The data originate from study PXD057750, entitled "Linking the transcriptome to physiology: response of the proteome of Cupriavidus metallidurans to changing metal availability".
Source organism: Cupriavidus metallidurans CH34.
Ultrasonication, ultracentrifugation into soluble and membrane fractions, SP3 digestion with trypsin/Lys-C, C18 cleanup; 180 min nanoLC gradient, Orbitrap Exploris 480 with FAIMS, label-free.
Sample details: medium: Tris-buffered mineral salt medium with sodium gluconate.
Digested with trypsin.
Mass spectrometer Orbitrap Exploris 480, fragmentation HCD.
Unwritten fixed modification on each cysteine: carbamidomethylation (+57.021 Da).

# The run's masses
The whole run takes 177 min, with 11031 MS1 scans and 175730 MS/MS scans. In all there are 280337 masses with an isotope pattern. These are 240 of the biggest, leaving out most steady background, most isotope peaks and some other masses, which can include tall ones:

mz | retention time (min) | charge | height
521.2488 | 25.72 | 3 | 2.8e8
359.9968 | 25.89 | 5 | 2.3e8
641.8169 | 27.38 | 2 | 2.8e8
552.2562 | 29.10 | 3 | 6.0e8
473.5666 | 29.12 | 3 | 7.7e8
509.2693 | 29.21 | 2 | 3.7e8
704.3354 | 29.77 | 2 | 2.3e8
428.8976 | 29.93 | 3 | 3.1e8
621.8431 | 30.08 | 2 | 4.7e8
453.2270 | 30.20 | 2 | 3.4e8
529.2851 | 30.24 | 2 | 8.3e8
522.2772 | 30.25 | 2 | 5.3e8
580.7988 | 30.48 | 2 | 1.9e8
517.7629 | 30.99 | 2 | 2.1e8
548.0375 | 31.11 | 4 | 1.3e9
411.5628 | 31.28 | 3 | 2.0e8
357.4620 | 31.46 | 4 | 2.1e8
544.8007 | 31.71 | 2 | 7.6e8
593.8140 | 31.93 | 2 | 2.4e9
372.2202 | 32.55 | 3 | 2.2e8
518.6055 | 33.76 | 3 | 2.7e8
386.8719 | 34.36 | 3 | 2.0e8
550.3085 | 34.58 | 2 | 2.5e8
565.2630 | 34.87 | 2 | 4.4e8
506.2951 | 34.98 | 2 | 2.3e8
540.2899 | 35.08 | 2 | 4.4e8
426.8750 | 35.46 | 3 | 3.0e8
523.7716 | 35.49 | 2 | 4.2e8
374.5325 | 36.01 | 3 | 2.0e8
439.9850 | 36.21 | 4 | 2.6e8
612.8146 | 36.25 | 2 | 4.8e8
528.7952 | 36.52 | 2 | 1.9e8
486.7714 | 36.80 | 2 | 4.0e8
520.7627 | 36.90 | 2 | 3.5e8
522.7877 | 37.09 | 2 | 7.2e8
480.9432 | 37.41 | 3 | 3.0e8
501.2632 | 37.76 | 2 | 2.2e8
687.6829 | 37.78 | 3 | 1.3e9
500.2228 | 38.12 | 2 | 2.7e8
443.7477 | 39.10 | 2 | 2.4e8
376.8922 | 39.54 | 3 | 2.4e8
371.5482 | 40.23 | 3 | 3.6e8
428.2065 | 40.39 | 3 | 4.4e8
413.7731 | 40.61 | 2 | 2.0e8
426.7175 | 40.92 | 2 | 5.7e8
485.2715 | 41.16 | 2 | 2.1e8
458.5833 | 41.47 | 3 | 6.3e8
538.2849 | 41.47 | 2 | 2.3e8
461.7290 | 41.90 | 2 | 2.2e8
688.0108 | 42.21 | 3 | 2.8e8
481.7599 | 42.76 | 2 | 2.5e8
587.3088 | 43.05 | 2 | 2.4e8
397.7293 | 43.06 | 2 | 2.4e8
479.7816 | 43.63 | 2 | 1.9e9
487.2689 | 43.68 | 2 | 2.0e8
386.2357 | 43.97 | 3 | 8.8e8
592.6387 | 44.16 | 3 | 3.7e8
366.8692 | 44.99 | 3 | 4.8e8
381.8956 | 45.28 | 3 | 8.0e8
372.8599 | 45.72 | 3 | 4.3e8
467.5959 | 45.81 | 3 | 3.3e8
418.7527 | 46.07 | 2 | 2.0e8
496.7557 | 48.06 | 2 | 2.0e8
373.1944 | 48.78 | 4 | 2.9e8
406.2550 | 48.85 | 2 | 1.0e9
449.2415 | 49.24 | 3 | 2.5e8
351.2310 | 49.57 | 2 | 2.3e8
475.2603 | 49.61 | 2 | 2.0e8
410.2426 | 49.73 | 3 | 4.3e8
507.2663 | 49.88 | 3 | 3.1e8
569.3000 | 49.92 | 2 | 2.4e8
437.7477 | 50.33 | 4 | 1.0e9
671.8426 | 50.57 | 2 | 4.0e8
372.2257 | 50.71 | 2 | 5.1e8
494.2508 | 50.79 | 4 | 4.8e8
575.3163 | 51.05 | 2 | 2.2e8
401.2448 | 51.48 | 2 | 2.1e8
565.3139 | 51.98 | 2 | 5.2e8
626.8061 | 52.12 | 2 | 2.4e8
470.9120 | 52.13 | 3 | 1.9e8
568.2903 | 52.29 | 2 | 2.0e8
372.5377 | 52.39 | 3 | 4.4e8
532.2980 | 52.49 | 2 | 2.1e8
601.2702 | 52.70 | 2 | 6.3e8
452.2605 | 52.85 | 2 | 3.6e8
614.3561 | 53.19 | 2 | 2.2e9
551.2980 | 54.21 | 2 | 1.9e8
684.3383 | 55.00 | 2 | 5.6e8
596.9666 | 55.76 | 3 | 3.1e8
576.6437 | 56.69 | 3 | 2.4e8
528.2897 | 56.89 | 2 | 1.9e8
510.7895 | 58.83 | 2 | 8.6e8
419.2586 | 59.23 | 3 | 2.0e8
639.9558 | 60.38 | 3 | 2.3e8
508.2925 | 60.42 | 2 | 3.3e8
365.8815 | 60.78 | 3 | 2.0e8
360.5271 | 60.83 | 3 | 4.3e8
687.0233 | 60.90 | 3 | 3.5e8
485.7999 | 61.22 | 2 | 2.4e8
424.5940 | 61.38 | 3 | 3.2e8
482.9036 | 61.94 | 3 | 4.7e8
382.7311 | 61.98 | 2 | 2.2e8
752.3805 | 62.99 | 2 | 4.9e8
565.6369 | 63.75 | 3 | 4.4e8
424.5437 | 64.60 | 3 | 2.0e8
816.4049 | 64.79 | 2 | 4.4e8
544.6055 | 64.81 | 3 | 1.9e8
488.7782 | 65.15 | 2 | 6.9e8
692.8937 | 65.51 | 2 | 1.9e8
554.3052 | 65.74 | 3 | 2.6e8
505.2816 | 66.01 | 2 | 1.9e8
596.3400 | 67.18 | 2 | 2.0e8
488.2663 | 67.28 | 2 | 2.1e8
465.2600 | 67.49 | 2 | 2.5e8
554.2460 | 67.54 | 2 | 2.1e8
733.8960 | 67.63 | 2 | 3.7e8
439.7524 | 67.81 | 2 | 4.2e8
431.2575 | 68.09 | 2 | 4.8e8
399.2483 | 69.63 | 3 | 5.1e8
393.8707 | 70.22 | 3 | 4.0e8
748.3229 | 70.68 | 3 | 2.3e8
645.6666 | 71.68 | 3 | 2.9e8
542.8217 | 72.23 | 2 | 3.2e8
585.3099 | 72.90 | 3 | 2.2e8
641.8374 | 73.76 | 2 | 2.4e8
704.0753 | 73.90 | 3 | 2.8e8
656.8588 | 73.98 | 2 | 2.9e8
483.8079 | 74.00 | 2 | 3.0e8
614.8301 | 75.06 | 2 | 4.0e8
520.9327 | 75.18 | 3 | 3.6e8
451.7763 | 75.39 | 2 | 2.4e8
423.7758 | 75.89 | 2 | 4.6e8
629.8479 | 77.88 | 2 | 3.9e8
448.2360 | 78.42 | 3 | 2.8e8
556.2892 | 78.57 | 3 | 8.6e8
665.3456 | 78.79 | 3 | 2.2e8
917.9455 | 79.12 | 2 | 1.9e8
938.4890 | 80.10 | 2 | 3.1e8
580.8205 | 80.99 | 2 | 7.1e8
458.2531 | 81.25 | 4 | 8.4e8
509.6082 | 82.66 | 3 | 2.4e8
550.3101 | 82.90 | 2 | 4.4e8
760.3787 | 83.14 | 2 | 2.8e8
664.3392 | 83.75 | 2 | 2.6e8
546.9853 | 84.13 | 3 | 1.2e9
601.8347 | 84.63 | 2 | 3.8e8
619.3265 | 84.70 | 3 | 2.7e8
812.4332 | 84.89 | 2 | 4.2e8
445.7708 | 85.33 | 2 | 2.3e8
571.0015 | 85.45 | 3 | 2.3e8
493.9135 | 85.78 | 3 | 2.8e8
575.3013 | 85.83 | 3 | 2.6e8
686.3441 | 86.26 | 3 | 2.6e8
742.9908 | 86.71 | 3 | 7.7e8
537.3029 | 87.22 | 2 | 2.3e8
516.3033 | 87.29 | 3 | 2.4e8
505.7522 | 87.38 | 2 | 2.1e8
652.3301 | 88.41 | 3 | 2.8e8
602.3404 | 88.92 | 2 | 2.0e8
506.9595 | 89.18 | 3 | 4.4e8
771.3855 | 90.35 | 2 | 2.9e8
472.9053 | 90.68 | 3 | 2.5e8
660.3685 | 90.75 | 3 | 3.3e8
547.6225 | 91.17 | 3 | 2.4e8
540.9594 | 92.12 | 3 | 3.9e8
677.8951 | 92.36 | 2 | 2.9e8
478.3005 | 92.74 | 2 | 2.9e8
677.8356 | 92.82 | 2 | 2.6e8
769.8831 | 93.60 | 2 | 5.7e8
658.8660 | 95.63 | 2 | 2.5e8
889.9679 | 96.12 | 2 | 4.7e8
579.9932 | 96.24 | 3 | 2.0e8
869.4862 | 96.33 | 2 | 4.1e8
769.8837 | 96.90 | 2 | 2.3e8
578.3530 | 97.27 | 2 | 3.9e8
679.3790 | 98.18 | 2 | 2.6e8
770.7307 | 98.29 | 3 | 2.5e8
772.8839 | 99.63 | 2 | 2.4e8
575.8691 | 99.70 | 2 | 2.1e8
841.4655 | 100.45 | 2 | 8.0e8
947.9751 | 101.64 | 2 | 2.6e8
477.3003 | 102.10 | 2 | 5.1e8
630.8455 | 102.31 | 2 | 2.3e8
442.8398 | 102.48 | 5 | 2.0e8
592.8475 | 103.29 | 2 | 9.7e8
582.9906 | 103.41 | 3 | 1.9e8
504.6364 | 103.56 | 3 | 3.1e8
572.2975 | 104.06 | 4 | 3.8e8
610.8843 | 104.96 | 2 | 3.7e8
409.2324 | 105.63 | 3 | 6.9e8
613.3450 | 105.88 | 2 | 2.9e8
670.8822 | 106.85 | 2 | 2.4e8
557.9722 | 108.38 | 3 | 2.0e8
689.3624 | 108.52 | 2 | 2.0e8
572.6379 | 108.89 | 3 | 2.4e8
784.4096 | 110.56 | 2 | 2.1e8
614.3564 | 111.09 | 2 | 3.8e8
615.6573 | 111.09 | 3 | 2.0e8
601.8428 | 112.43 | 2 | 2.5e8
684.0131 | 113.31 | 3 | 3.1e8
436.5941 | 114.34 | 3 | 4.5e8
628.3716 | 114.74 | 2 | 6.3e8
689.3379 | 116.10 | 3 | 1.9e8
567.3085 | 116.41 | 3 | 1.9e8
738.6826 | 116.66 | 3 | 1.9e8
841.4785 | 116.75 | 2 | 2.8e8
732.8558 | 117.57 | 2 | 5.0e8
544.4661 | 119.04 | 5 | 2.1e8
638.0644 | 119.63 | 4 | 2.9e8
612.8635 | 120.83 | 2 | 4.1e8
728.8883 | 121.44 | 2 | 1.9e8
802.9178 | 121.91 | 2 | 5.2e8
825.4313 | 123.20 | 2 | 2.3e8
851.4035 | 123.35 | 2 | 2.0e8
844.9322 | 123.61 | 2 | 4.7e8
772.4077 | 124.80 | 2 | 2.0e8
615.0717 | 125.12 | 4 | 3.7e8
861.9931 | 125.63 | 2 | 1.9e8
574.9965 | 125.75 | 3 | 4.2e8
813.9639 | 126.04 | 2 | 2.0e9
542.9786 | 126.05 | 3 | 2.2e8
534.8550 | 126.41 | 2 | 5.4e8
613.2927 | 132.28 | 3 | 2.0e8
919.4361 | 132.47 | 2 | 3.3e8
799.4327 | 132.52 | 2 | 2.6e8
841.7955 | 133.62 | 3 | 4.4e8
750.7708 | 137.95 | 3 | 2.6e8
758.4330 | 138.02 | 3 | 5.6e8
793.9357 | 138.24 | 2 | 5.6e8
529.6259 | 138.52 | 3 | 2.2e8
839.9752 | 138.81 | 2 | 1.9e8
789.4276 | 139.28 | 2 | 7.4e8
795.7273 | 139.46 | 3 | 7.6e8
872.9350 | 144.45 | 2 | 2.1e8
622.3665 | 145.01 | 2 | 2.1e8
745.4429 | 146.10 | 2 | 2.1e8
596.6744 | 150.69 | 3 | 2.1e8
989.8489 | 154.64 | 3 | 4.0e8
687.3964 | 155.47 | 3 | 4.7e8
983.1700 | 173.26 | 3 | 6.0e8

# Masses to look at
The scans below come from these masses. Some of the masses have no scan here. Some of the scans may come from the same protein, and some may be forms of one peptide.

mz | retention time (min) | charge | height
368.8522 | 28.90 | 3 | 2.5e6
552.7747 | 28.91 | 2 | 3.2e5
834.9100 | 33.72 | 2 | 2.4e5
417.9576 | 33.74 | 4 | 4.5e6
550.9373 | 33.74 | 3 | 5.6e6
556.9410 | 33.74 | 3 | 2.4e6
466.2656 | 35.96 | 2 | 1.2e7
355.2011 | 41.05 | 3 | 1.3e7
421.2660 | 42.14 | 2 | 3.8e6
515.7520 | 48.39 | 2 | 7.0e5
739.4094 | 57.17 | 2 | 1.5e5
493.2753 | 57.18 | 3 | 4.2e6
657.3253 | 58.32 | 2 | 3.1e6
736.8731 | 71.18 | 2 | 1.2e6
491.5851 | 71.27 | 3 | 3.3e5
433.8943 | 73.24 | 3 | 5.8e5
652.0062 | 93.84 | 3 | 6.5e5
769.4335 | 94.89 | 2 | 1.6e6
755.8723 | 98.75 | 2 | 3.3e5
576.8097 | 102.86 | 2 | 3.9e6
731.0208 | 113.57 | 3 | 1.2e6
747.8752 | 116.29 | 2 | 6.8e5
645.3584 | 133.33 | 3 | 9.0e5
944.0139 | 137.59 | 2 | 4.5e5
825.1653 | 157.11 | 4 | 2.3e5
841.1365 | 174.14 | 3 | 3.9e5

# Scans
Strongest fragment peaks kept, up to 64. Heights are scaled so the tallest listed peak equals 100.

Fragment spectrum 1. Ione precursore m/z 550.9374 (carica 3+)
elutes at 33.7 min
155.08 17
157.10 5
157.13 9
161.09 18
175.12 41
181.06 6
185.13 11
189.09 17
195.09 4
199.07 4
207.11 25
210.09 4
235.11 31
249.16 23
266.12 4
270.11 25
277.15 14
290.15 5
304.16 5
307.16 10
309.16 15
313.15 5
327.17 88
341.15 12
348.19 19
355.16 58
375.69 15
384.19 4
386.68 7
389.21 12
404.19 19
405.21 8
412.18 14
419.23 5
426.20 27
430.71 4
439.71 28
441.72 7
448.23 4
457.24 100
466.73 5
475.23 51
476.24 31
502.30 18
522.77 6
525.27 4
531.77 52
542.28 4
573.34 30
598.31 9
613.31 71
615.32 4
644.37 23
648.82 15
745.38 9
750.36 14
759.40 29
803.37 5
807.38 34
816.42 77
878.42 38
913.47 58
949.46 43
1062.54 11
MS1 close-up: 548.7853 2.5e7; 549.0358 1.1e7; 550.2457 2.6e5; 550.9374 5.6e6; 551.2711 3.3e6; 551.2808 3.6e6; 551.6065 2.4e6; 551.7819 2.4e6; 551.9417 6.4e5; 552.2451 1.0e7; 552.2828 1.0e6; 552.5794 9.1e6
Interpretation: [Glu->pyro-Glu]-ESGVAYLAAGHHATER (likely, 75%)
Peak assignments: 175.12 y1, 304.16 y2, 405.21 y3, 476.24 y4, 613.31 y5, 307.16 y5^2, 750.36 y6, 375.69 y6^2, 807.38 y7, 404.19 y7^2, 878.42 y8, 439.71 y8^2, 949.46 y9, 475.23 y9^2, 1062.54 y10, 531.77 y10^2, 648.82 y12^2, 199.07 b2, 355.16 b4, 426.20 b5, 430.71 y8-H2O^2, 522.77 y10-H2O^2, 181.06 b2-H2O, 327.17 a4, 157.10 internal-GV, 157.13 internal-LA-CO, 185.13 internal-LA, 195.09 internal-GH, 207.11 internal-AY-CO, 235.11 internal-AY, 249.16 internal-YL-CO, 266.12 internal-AGH, 277.15 internal-YL, 348.19 internal-AYL, 419.23 internal-AYLA

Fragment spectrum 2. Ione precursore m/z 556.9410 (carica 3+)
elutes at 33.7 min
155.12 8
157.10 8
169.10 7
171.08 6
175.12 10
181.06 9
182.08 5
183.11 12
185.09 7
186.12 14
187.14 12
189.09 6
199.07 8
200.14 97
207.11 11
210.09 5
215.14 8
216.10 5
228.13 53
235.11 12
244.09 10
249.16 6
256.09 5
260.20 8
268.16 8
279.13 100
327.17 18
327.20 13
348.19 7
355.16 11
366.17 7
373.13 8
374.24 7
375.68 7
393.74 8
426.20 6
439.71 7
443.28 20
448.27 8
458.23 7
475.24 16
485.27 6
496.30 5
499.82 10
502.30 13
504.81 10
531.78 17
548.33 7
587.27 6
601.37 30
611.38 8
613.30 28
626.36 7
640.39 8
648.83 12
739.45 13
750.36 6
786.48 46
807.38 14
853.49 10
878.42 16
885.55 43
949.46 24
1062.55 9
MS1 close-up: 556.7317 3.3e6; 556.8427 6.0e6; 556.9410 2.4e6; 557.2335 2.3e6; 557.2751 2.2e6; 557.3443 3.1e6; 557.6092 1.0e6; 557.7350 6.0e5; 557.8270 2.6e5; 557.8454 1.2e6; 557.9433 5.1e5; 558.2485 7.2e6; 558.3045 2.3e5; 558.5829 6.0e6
Interpretation: ESGVAYLAAGHHATER (near certain, 99%)
Peak assignments: 175.12 y1, 613.30 y5, 750.36 y6, 375.68 y6^2, 807.38 y7, 878.42 y8, 439.71 y8^2, 949.46 y9, 475.24 y9^2, 1062.55 y10, 531.78 y10^2, 648.83 y12^2, 199.07 b2-H2O, 256.09 b3-H2O, 355.16 b4-H2O, 426.20 b5-H2O, 189.09 a2, 228.13 internal-GVA, 348.19 internal-AYL

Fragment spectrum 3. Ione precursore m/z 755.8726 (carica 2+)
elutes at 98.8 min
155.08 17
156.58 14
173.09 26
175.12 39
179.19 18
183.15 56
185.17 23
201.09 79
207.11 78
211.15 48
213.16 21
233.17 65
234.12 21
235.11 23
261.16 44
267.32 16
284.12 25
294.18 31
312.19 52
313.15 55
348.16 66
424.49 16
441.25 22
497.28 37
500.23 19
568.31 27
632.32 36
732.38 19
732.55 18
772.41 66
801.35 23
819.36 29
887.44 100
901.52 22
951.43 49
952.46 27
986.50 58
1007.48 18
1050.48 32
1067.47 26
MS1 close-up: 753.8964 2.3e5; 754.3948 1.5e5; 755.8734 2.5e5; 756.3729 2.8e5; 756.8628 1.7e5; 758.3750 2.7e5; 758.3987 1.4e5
Interpretation: EAFLVDGFAPM[Oxidation]AAR (very likely, 90%)
Peak assignments: 175.12 y1, 632.32 y6, 951.43 y9, 1050.48 y10, 201.09 b2, 348.16 b3, 497.28 y5-CH4SO, 772.41 y8-CH4SO, 887.44 y9-CH4SO, 986.50 y10-CH4SO, 173.09 a2

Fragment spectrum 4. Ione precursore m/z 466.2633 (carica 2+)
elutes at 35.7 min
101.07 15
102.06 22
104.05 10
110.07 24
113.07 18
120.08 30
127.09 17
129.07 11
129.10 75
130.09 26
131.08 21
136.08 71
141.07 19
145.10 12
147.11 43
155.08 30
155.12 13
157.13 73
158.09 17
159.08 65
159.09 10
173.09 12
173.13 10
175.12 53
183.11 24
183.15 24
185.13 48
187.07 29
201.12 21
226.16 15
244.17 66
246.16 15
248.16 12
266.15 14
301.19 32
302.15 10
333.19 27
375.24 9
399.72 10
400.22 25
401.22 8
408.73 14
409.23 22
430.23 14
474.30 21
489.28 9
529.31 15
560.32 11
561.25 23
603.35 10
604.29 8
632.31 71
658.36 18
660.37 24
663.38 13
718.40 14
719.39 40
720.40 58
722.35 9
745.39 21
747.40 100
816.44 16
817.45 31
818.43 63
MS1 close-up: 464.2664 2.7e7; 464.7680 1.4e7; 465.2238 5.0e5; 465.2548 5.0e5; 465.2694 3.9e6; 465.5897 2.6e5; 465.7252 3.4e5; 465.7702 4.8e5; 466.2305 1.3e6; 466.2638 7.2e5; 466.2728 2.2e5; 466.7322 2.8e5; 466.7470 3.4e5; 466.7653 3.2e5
Interpretation: IASGEVSLR (near certain, 99%)
Peak assignments: 175.12 y1, 375.24 y3, 474.30 y4, 603.35 y5, 660.37 y6, 747.40 y7, 818.43 y8, 185.13 b2, 158.09 y1-NH3, 157.13 a2, 244.17 a3, 102.06 imm. E
Likely also present: DAIAMEGPK [z=2] - 147.11 y1, 187.07 b2, 301.19 y3, 430.23 y4, 632.31 y6, 745.39 y7

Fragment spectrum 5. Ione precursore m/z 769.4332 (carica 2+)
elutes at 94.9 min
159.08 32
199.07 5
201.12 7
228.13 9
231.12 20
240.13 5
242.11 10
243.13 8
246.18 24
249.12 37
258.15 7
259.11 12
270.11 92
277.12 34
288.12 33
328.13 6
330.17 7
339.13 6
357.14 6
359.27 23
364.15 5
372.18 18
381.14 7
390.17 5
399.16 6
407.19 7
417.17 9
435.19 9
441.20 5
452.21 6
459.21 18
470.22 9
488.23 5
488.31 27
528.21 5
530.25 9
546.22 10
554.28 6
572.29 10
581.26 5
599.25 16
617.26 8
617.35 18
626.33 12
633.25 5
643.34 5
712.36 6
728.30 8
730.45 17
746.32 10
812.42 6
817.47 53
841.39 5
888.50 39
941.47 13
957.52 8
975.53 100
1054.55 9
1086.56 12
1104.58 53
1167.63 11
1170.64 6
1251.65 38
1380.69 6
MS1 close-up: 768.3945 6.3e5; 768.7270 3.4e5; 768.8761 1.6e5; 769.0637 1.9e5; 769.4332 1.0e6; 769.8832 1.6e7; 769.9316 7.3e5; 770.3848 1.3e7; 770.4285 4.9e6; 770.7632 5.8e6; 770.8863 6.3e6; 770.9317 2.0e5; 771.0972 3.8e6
Interpretation: LSGILIESVPAGPER (very likely, 90%)
Peak assignments: 626.33 y6, 812.42 y8, 941.47 y9, 1054.55 y10, 1167.63 y11, 201.12 b2, 258.15 b3, 240.13 b3-H2O
Likely also present: GTEFESASLEEIVK [z=2] - 159.08 b2, 246.18 y2, 288.12 b3, 359.27 y3, 435.19 b4, 488.31 y4, 617.35 y5, 817.47 y7, 888.50 y8, 975.53 y9, 1104.58 y10, 1251.65 y11, 1380.69 y12

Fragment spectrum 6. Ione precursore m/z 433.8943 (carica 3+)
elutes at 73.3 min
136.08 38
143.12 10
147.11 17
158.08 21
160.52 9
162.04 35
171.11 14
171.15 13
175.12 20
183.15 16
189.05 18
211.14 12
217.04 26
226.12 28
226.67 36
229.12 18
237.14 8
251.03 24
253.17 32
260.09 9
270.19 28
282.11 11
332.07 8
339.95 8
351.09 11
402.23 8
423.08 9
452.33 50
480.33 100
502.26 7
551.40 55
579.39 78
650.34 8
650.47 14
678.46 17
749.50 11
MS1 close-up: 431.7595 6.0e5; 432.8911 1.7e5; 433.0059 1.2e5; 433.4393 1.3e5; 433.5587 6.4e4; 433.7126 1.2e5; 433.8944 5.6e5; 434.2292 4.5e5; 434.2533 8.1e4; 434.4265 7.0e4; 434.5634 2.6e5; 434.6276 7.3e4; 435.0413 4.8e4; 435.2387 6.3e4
Interpretation: unknown

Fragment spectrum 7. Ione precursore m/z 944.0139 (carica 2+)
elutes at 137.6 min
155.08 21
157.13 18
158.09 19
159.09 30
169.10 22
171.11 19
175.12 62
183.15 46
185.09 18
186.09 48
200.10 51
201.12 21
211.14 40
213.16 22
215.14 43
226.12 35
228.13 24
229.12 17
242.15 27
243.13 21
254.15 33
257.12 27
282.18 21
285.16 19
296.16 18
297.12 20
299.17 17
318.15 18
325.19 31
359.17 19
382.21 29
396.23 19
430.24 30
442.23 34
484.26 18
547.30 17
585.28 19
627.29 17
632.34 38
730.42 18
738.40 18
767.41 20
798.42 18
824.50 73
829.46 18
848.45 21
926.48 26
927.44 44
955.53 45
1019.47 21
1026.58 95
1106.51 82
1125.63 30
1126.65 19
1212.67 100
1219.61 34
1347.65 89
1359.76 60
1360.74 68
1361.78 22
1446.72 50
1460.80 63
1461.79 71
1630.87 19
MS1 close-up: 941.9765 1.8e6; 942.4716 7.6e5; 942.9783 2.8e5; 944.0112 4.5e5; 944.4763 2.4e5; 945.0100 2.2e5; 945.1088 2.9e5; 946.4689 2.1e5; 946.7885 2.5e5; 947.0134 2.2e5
Interpretation: GQAGLTFSVAMPLALSPAR (near certain, 99%)
Peak assignments: 175.12 y1, 430.24 y4, 824.50 y8, 955.53 y9, 1026.58 y10, 1125.63 y11, 1212.67 y12, 1359.76 y13, 1460.80 y14, 1630.87 y16, 186.09 b2, 257.12 b3, 297.12 b4-NH3, 158.09 a2, 242.15 internal-AGL, 282.18 internal-PLA, 1461.79 y14 13C

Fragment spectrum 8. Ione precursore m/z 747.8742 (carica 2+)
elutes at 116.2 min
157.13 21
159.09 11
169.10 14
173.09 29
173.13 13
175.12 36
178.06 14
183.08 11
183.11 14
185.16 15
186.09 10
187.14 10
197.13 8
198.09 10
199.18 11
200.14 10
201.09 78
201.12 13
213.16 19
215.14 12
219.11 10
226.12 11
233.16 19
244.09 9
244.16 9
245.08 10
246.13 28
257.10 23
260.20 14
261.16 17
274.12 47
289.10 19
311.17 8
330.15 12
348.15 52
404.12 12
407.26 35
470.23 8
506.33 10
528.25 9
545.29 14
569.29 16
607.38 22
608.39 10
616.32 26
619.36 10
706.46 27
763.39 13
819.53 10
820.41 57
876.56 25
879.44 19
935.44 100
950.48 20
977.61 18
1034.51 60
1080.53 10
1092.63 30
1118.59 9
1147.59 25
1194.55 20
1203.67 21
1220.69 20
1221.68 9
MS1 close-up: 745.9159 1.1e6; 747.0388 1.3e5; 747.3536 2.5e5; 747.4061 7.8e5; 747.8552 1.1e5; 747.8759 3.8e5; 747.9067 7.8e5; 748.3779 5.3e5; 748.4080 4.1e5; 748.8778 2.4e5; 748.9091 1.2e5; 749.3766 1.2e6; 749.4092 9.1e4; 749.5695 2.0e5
Compared with scan 3, this peptide measures about 16.00 Da lighter. Recurring here: scan 3's b2, b3 and y1. Moved by the same mass: scan 3's y6 to 616.32, y9 to 935.44, y10 to 1034.51.
Interpretation: EAFLVDGFAPMAAR (near certain, 99%)
Peak assignments: 175.12 y1, 545.29 y5, 616.32 y6, 763.39 y7, 820.41 y8, 935.44 y9, 1034.51 y10, 1147.59 y11, 201.09 b2, 348.15 b3, 950.48 b9, 528.25 y5-NH3, 183.08 b2-H2O, 330.15 b3-H2O, 173.09 a2, 169.10 internal-AP, 185.16 internal-LV-CO, 213.16 internal-LV, 219.11 internal-AF, 233.16 internal-FL-CO, 261.16 internal-FL

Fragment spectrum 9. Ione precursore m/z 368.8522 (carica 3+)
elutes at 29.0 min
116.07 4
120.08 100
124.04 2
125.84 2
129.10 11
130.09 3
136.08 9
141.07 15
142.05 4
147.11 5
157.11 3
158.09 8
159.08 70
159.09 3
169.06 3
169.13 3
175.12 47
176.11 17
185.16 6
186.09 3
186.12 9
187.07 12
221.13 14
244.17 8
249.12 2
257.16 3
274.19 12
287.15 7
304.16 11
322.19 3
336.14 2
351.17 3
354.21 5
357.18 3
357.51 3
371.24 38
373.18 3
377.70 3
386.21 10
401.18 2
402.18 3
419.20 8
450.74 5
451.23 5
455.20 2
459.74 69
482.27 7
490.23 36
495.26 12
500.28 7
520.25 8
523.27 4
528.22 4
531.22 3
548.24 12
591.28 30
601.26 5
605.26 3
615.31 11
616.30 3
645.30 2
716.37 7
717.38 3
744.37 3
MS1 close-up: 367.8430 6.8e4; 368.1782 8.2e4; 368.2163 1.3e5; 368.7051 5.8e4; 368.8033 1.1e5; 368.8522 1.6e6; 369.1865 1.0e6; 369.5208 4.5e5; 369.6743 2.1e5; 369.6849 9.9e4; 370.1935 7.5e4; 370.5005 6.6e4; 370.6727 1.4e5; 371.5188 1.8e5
Interpretation: DAFRDEPVR (near certain, 99%)
Peak assignments: 175.12 y1, 274.19 y2, 371.24 y3, 186.12 y3^2, 500.28 y4, 615.31 y5, 386.21 y6^2, 459.74 y7^2, 495.26 y8^2, 187.07 b2, 605.26 b5, 157.11 y1-H2O, 158.09 y1-NH3, 257.16 y2-NH3, 354.21 y3-NH3, 482.27 y4-H2O, 377.70 y6-NH3^2, 450.74 y7-H2O^2, 451.23 y7-NH3^2, 169.06 b2-H2O, 159.08 a2, 401.18 internal-RDE, 419.20 internal-FRD, 548.24 internal-FRDE, 120.08 imm. F

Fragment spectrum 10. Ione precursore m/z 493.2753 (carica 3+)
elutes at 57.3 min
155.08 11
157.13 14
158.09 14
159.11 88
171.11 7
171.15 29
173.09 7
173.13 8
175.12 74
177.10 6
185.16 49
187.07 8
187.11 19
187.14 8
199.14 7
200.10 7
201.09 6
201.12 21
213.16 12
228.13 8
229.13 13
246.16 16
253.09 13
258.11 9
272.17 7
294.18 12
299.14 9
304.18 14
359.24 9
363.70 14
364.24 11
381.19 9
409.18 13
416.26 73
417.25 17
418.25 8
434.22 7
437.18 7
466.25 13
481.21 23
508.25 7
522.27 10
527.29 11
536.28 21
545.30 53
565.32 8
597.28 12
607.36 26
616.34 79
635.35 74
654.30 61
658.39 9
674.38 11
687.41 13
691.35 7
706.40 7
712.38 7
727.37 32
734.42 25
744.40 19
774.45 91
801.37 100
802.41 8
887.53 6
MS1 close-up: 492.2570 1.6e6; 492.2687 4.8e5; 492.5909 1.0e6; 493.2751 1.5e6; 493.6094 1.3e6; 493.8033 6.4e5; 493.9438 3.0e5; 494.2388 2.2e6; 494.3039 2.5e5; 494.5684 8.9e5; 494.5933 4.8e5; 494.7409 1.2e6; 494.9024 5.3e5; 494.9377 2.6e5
Interpretation: LLHDGVVQAEGLAR (near certain, 99%)
Peak assignments: 175.12 y1, 246.16 y2, 359.24 y3, 416.26 y4, 545.30 y5, 616.34 y6, 744.40 y7, 536.28 b5, 635.35 b6, 734.42 b7, 158.09 y1-NH3, 229.13 y2-NH3, 527.29 y5-H2O, 727.37 y7-NH3, 363.70 y7-H2O^2, 607.36 a6, 258.11 internal-AEG, 409.18 internal-HDGV
Likely also present: SVFGYQMR [z=2] - 187.11 b2, 434.22 y3, 597.28 y4, 654.30 y5, 801.37 y6

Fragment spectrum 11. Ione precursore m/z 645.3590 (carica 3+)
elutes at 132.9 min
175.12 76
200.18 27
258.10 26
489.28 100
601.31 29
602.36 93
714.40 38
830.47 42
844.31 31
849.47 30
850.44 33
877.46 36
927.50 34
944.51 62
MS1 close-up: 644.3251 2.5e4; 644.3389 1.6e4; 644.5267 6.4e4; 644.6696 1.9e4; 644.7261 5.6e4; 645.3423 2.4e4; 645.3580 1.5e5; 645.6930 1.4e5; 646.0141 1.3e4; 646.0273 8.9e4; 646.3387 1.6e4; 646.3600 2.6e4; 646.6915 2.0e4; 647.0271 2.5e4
Interpretation: TKELELYLNDLLQVSR (near certain, 99%)
Peak assignments: 175.12 y1, 489.28 y4, 602.36 y5, 830.47 y7, 944.51 y8, 601.31 b5, 714.40 b6, 877.46 b7, 927.50 y8-NH3, 849.47 a7

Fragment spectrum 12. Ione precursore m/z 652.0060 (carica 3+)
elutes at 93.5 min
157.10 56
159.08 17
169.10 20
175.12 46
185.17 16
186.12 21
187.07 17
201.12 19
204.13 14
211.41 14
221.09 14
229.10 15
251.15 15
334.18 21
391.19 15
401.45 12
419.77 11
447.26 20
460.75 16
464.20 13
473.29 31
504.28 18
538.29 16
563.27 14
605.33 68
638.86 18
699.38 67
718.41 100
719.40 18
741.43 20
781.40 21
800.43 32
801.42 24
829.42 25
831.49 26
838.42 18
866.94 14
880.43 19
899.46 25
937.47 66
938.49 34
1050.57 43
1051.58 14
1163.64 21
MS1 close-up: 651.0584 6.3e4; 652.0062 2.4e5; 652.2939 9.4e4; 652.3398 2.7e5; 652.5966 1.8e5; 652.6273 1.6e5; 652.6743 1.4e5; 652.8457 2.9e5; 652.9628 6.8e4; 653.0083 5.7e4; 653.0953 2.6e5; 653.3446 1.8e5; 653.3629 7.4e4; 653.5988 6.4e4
Interpretation: GVDGEGYLLLHTPEGLQR (near certain, 99%)
Peak assignments: 175.12 y1, 473.29 y4, 699.38 y6, 800.43 y7, 937.47 y8, 1050.57 y9, 1163.64 y10, 638.86 y11^2, 899.46 y16^2, 157.10 b2, 334.18 internal-GYL, 447.26 internal-GYLL

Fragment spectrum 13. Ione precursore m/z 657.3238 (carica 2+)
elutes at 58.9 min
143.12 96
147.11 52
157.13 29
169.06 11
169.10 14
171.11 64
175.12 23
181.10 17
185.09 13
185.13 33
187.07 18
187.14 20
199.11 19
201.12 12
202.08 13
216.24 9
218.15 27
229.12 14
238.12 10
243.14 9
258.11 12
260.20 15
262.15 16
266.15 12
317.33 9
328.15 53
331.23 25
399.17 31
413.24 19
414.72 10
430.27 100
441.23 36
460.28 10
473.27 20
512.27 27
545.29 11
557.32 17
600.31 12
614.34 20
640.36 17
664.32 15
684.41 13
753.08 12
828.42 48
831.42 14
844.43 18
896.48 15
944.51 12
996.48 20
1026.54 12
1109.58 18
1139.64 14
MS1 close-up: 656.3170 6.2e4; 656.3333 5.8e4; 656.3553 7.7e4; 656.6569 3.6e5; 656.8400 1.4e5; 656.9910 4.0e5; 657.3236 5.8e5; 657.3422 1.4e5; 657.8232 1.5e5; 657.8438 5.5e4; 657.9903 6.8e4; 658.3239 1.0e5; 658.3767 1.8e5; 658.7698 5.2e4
Interpretation: AVEGEPWDPSVK (likely, 80%)
Peak assignments: 147.11 y1, 430.27 y4, 545.29 y5, 414.72 y7^2, 171.11 b2, 413.24 y4-NH3, 996.48 y9-H2O, 143.12 a2, 399.17 internal-PWD

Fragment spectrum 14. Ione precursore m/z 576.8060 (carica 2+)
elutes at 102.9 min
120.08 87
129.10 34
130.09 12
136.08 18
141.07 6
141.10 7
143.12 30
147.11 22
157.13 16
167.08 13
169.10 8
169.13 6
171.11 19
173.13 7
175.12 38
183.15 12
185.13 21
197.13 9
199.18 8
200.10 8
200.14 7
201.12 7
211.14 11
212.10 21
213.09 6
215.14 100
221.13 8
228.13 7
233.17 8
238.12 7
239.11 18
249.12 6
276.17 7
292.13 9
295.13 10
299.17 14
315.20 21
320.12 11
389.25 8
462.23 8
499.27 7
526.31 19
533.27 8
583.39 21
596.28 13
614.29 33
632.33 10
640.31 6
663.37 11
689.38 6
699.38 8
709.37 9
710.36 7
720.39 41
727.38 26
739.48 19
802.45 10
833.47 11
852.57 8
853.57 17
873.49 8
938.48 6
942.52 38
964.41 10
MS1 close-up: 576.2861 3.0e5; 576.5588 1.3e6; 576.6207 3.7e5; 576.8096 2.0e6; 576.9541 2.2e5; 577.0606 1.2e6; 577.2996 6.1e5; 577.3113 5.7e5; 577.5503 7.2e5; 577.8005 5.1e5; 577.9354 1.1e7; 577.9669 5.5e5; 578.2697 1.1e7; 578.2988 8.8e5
Interpretation: HTFIDIPNPV (near certain, 99%)
Peak assignments: 215.14 y2, 239.11 b2, 499.27 b4, 614.29 b5, 727.38 b6, 938.48 b8, 197.13 y2-H2O, 596.28 b5-H2O, 709.37 b6-H2O, 699.38 a6, 120.08 imm. F
Likely also present: AVQLGVPLVVR [z=2] - 171.11 b2, 175.12 y1, 299.17 b3, 583.39 y5, 739.48 y7, 852.57 y8

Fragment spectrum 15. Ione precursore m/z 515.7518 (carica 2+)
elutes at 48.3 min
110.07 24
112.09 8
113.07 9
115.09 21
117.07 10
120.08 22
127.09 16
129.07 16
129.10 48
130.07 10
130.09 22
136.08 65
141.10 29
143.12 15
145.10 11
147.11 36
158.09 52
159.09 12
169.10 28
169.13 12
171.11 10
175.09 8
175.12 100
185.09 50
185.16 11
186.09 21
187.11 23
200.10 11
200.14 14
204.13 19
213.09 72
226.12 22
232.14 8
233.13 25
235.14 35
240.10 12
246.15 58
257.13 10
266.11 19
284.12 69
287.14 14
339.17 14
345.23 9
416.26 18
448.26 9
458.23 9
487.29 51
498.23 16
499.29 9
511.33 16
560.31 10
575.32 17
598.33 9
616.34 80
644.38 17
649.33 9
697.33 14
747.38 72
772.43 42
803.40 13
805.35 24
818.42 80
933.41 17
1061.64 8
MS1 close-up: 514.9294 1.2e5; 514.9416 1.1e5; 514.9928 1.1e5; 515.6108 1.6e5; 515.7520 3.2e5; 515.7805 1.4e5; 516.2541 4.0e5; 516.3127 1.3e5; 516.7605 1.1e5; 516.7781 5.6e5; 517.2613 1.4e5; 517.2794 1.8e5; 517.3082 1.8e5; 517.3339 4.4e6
Interpretation: DPAMEAALGR (near certain, 99%)
Peak assignments: 175.12 y1, 232.14 y2, 345.23 y3, 416.26 y4, 487.29 y5, 616.34 y6, 747.38 y7, 818.42 y8, 458.23 y9^2, 213.09 b2, 284.12 b3, 158.09 y1-NH3, 598.33 y6-H2O, 266.11 b3-H2O, 185.09 a2, 141.10 internal-PA-CO, 143.12 internal-LG-CO, 169.10 internal-PA, 171.11 internal-LG, 112.09 imm. R-NH3

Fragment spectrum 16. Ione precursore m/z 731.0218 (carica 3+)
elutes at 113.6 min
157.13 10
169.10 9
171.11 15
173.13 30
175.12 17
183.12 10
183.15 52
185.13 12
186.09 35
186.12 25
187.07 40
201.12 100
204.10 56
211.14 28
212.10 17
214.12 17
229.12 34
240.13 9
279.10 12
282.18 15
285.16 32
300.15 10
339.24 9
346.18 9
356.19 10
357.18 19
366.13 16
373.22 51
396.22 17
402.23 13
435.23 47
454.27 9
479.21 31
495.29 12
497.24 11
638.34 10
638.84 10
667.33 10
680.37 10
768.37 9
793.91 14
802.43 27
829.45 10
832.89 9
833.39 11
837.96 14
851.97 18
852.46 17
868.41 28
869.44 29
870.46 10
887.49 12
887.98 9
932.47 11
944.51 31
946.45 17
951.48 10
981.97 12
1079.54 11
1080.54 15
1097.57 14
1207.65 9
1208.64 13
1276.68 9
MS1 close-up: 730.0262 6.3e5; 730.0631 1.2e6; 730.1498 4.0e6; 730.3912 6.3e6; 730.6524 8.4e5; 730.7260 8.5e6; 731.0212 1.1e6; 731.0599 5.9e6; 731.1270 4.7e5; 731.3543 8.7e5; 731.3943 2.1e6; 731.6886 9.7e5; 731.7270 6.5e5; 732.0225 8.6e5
Interpretation: DLAGVAEAMTTFDPQRDPTR (near certain, 99%)
Peak assignments: 175.12 y1, 373.22 y3, 435.23 y7^2, 667.33 y11^2, 768.37 y13^2, 832.89 y14^2, 868.41 y15^2, 946.45 y17^2, 981.97 y18^2, 229.12 b2, 300.15 b3, 357.18 b4, 356.19 y3-NH3, 201.12 a2, 833.39 y14^2 13C

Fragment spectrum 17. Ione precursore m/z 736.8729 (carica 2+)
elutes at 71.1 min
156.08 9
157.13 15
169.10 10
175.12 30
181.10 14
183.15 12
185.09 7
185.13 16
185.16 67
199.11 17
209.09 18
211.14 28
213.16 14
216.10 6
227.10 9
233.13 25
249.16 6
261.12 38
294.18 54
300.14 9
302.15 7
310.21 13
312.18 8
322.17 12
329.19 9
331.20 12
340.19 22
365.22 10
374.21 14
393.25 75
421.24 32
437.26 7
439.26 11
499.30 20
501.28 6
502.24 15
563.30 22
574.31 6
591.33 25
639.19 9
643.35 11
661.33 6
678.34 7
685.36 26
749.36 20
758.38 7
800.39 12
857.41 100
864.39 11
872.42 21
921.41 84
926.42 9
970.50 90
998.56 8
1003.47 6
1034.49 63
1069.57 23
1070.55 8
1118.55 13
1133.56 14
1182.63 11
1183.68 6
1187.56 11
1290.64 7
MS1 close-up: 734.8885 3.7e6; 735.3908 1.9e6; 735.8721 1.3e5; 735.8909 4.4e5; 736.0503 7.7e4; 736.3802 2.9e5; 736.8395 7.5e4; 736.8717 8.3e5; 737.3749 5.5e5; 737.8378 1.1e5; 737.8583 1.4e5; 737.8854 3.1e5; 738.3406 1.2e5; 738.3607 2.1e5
Interpretation: EPLVIGDADQM[Oxidation]IR (near certain, 99%)
Peak assignments: 175.12 y1, 563.30 y4, 678.34 y5, 749.36 y6, 864.39 y7, 921.41 y8, 1034.49 y9, 1133.56 y10, 227.10 b2, 340.19 b3, 439.26 b4, 499.30 y4-CH4SO, 685.36 y6-CH4SO, 800.39 y7-CH4SO, 857.41 y8-CH4SO, 970.50 y9-CH4SO, 209.09 b2-H2O, 322.17 b3-H2O, 421.24 b4-H2O, 199.11 a2, 310.21 internal-PLV

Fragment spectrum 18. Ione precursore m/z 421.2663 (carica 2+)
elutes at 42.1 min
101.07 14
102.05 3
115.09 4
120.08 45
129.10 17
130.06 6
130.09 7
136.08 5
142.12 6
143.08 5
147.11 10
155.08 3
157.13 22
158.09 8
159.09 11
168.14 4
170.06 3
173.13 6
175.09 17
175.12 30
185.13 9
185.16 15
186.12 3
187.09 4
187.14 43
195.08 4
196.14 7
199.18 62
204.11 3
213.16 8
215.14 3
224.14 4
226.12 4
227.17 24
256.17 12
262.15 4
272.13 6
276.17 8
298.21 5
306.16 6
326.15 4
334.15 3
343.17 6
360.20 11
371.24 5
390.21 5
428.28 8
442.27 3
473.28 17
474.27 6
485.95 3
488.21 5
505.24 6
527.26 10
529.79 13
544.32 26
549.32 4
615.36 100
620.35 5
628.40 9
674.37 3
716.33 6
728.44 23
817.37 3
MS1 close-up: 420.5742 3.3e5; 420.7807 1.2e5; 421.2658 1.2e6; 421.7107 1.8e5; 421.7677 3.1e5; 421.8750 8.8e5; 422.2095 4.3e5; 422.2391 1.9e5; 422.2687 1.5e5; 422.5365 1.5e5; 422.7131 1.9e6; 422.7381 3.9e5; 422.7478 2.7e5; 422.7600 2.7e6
Interpretation: ILAAIANR (very likely, 95%)
Peak assignments: 175.12 y1, 360.20 y3, 473.28 y4, 544.32 y5, 615.36 y6, 728.44 y7, 227.17 b2, 298.21 b3, 158.09 y1-NH3, 272.13 y2-NH3, 343.17 y3-NH3, 199.18 a2, 115.09 internal-AA-CO, 143.08 internal-AA, 157.13 internal-LA-CO, 185.13 internal-LA, 256.17 internal-LAA

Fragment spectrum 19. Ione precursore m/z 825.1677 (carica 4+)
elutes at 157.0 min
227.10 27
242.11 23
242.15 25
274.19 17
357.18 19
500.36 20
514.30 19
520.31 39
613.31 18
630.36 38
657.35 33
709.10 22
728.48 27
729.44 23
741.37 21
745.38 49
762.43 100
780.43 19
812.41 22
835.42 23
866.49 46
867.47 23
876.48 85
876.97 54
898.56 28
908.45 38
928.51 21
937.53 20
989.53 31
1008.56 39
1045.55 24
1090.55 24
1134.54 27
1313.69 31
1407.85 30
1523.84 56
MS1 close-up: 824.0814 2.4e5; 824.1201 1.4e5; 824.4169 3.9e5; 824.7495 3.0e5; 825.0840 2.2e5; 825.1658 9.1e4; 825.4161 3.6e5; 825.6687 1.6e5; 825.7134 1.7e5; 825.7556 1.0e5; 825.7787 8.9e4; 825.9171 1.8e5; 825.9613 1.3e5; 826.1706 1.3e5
Interpretation: FSDDQLGWTGTLPQPMPLSAFAAHVGGVLER (very likely, 90%)
Peak assignments: 630.36 y6, 866.49 y8, 937.53 y9, 1008.56 y10, 1313.69 y13, 657.35 y13^2, 1523.84 y15, 762.43 y15^2, 876.48 y17^2, 1045.55 y20^2, 867.47 y17-H2O^2, 242.15 internal-QL, 357.18 internal-DQL

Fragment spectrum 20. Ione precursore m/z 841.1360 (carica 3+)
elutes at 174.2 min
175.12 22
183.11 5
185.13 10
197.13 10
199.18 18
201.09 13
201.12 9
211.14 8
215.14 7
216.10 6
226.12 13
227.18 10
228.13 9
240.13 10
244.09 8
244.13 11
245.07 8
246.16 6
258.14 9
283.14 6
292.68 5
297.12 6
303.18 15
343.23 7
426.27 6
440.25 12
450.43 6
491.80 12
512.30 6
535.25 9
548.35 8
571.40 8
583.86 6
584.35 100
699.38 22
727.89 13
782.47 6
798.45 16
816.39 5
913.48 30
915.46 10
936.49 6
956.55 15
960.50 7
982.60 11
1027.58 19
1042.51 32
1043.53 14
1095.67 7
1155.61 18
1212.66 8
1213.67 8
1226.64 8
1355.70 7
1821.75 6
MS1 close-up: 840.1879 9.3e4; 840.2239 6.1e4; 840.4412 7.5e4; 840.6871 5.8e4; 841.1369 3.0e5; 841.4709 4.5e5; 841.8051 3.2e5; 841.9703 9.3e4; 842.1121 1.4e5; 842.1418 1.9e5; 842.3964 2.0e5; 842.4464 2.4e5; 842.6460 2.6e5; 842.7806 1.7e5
Interpretation: LSGLSLAVGLALAEALEDVDPALGAR (near certain, 99%)
Peak assignments: 175.12 y1, 246.16 y2, 303.18 y3, 584.35 y6, 292.68 y6^2, 699.38 y7, 798.45 y8, 913.48 y9, 1042.51 y10, 1155.61 y11, 1226.64 y12, 1355.70 y13, 201.12 b2, 258.14 b3, 982.60 b11, 1095.67 b12, 183.11 b2-H2O, 240.13 b3-H2O, 440.25 b5-H2O, 185.13 internal-LA, 201.09 internal-AE, 228.13 internal-AVG

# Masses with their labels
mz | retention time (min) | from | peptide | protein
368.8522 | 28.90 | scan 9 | DAFRDEPVR | birA
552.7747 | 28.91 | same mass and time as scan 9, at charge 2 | DAFRDEPVR | birA
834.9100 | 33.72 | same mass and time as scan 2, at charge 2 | ESGVAYLAAGHHATER | GTP cyclohydrolase 1 type 2 homolog (Q1LIC2)
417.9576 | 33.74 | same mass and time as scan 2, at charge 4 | ESGVAYLAAGHHATER | GTP cyclohydrolase 1 type 2 homolog (Q1LIC2)
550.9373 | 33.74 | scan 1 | [Glu->pyro-Glu]-ESGVAYLAAGHHATER (uncertain) | GTP cyclohydrolase 1 type 2 homolog (Q1LIC2), if the peptide is right
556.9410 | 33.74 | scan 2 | ESGVAYLAAGHHATER | GTP cyclohydrolase 1 type 2 homolog (Q1LIC2)
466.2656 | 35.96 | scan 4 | IASGEVSLR | birA
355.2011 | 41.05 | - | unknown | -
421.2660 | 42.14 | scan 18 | ILAAIANR | birA
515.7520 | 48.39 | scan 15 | DPAMEAALGR | birA
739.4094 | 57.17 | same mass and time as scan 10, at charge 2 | LLHDGVVQAEGLAR | birA
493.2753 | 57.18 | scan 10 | LLHDGVVQAEGLAR | birA
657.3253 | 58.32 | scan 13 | AVEGEPWDPSVK (uncertain) | DUF3300 domain-containing protein (Q1LGB2), if the peptide is right
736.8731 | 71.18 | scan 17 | EPLVIGDADQM[Oxidation]IR | GTP cyclohydrolase 1 type 2 homolog (Q1LIC2)
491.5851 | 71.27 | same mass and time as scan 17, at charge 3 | EPLVIGDADQM[Oxidation]IR | GTP cyclohydrolase 1 type 2 homolog (Q1LIC2)
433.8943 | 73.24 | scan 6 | unknown | -
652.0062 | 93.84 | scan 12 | GVDGEGYLLLHTPEGLQR | birA
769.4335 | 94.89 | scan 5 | LSGILIESVPAGPER | birA
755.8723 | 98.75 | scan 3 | EAFLVDGFAPM[Oxidation]AAR | birA
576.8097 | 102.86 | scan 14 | HTFIDIPNPV | GTP cyclohydrolase 1 type 2 homolog (Q1LIC2)
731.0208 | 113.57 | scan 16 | DLAGVAEAMTTFDPQRDPTR | birA
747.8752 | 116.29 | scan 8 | EAFLVDGFAPMAAR | birA
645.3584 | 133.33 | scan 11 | TKELELYLNDLLQVSR | GTP cyclohydrolase 1 type 2 homolog (Q1LIC2)
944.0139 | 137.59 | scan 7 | GQAGLTFSVAMPLALSPAR | birA
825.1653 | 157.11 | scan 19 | FSDDQLGWTGTLPQPMPLSAFAAHVGGVLER | GTP cyclohydrolase 1 type 2 homolog (Q1LIC2)
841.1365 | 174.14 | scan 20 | LSGLSLAVGLALAEALEDVDPALGAR | birA

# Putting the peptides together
- Scans 2, 11, 14, 17 and 19: 5 peptides of GTP cyclohydrolase 1 type 2 homolog (Rmet_3232, Q1LIC2). These scans cover residues 3-18, 124-167, 206-221 and 239-248 of its 248 residues. Scan 1 may belong here too.
- Scans 3, 4, 5, 7, 8, 9, 10, 12, 15, 16, 18 and 20: 11 peptides of biotin--[biotin carboxyl-carrier protein] ligase (birA, Q1LSB7). These scans cover residues 83-127, 143-157, 171-208, 214-227 and 232-281 of its 285 residues.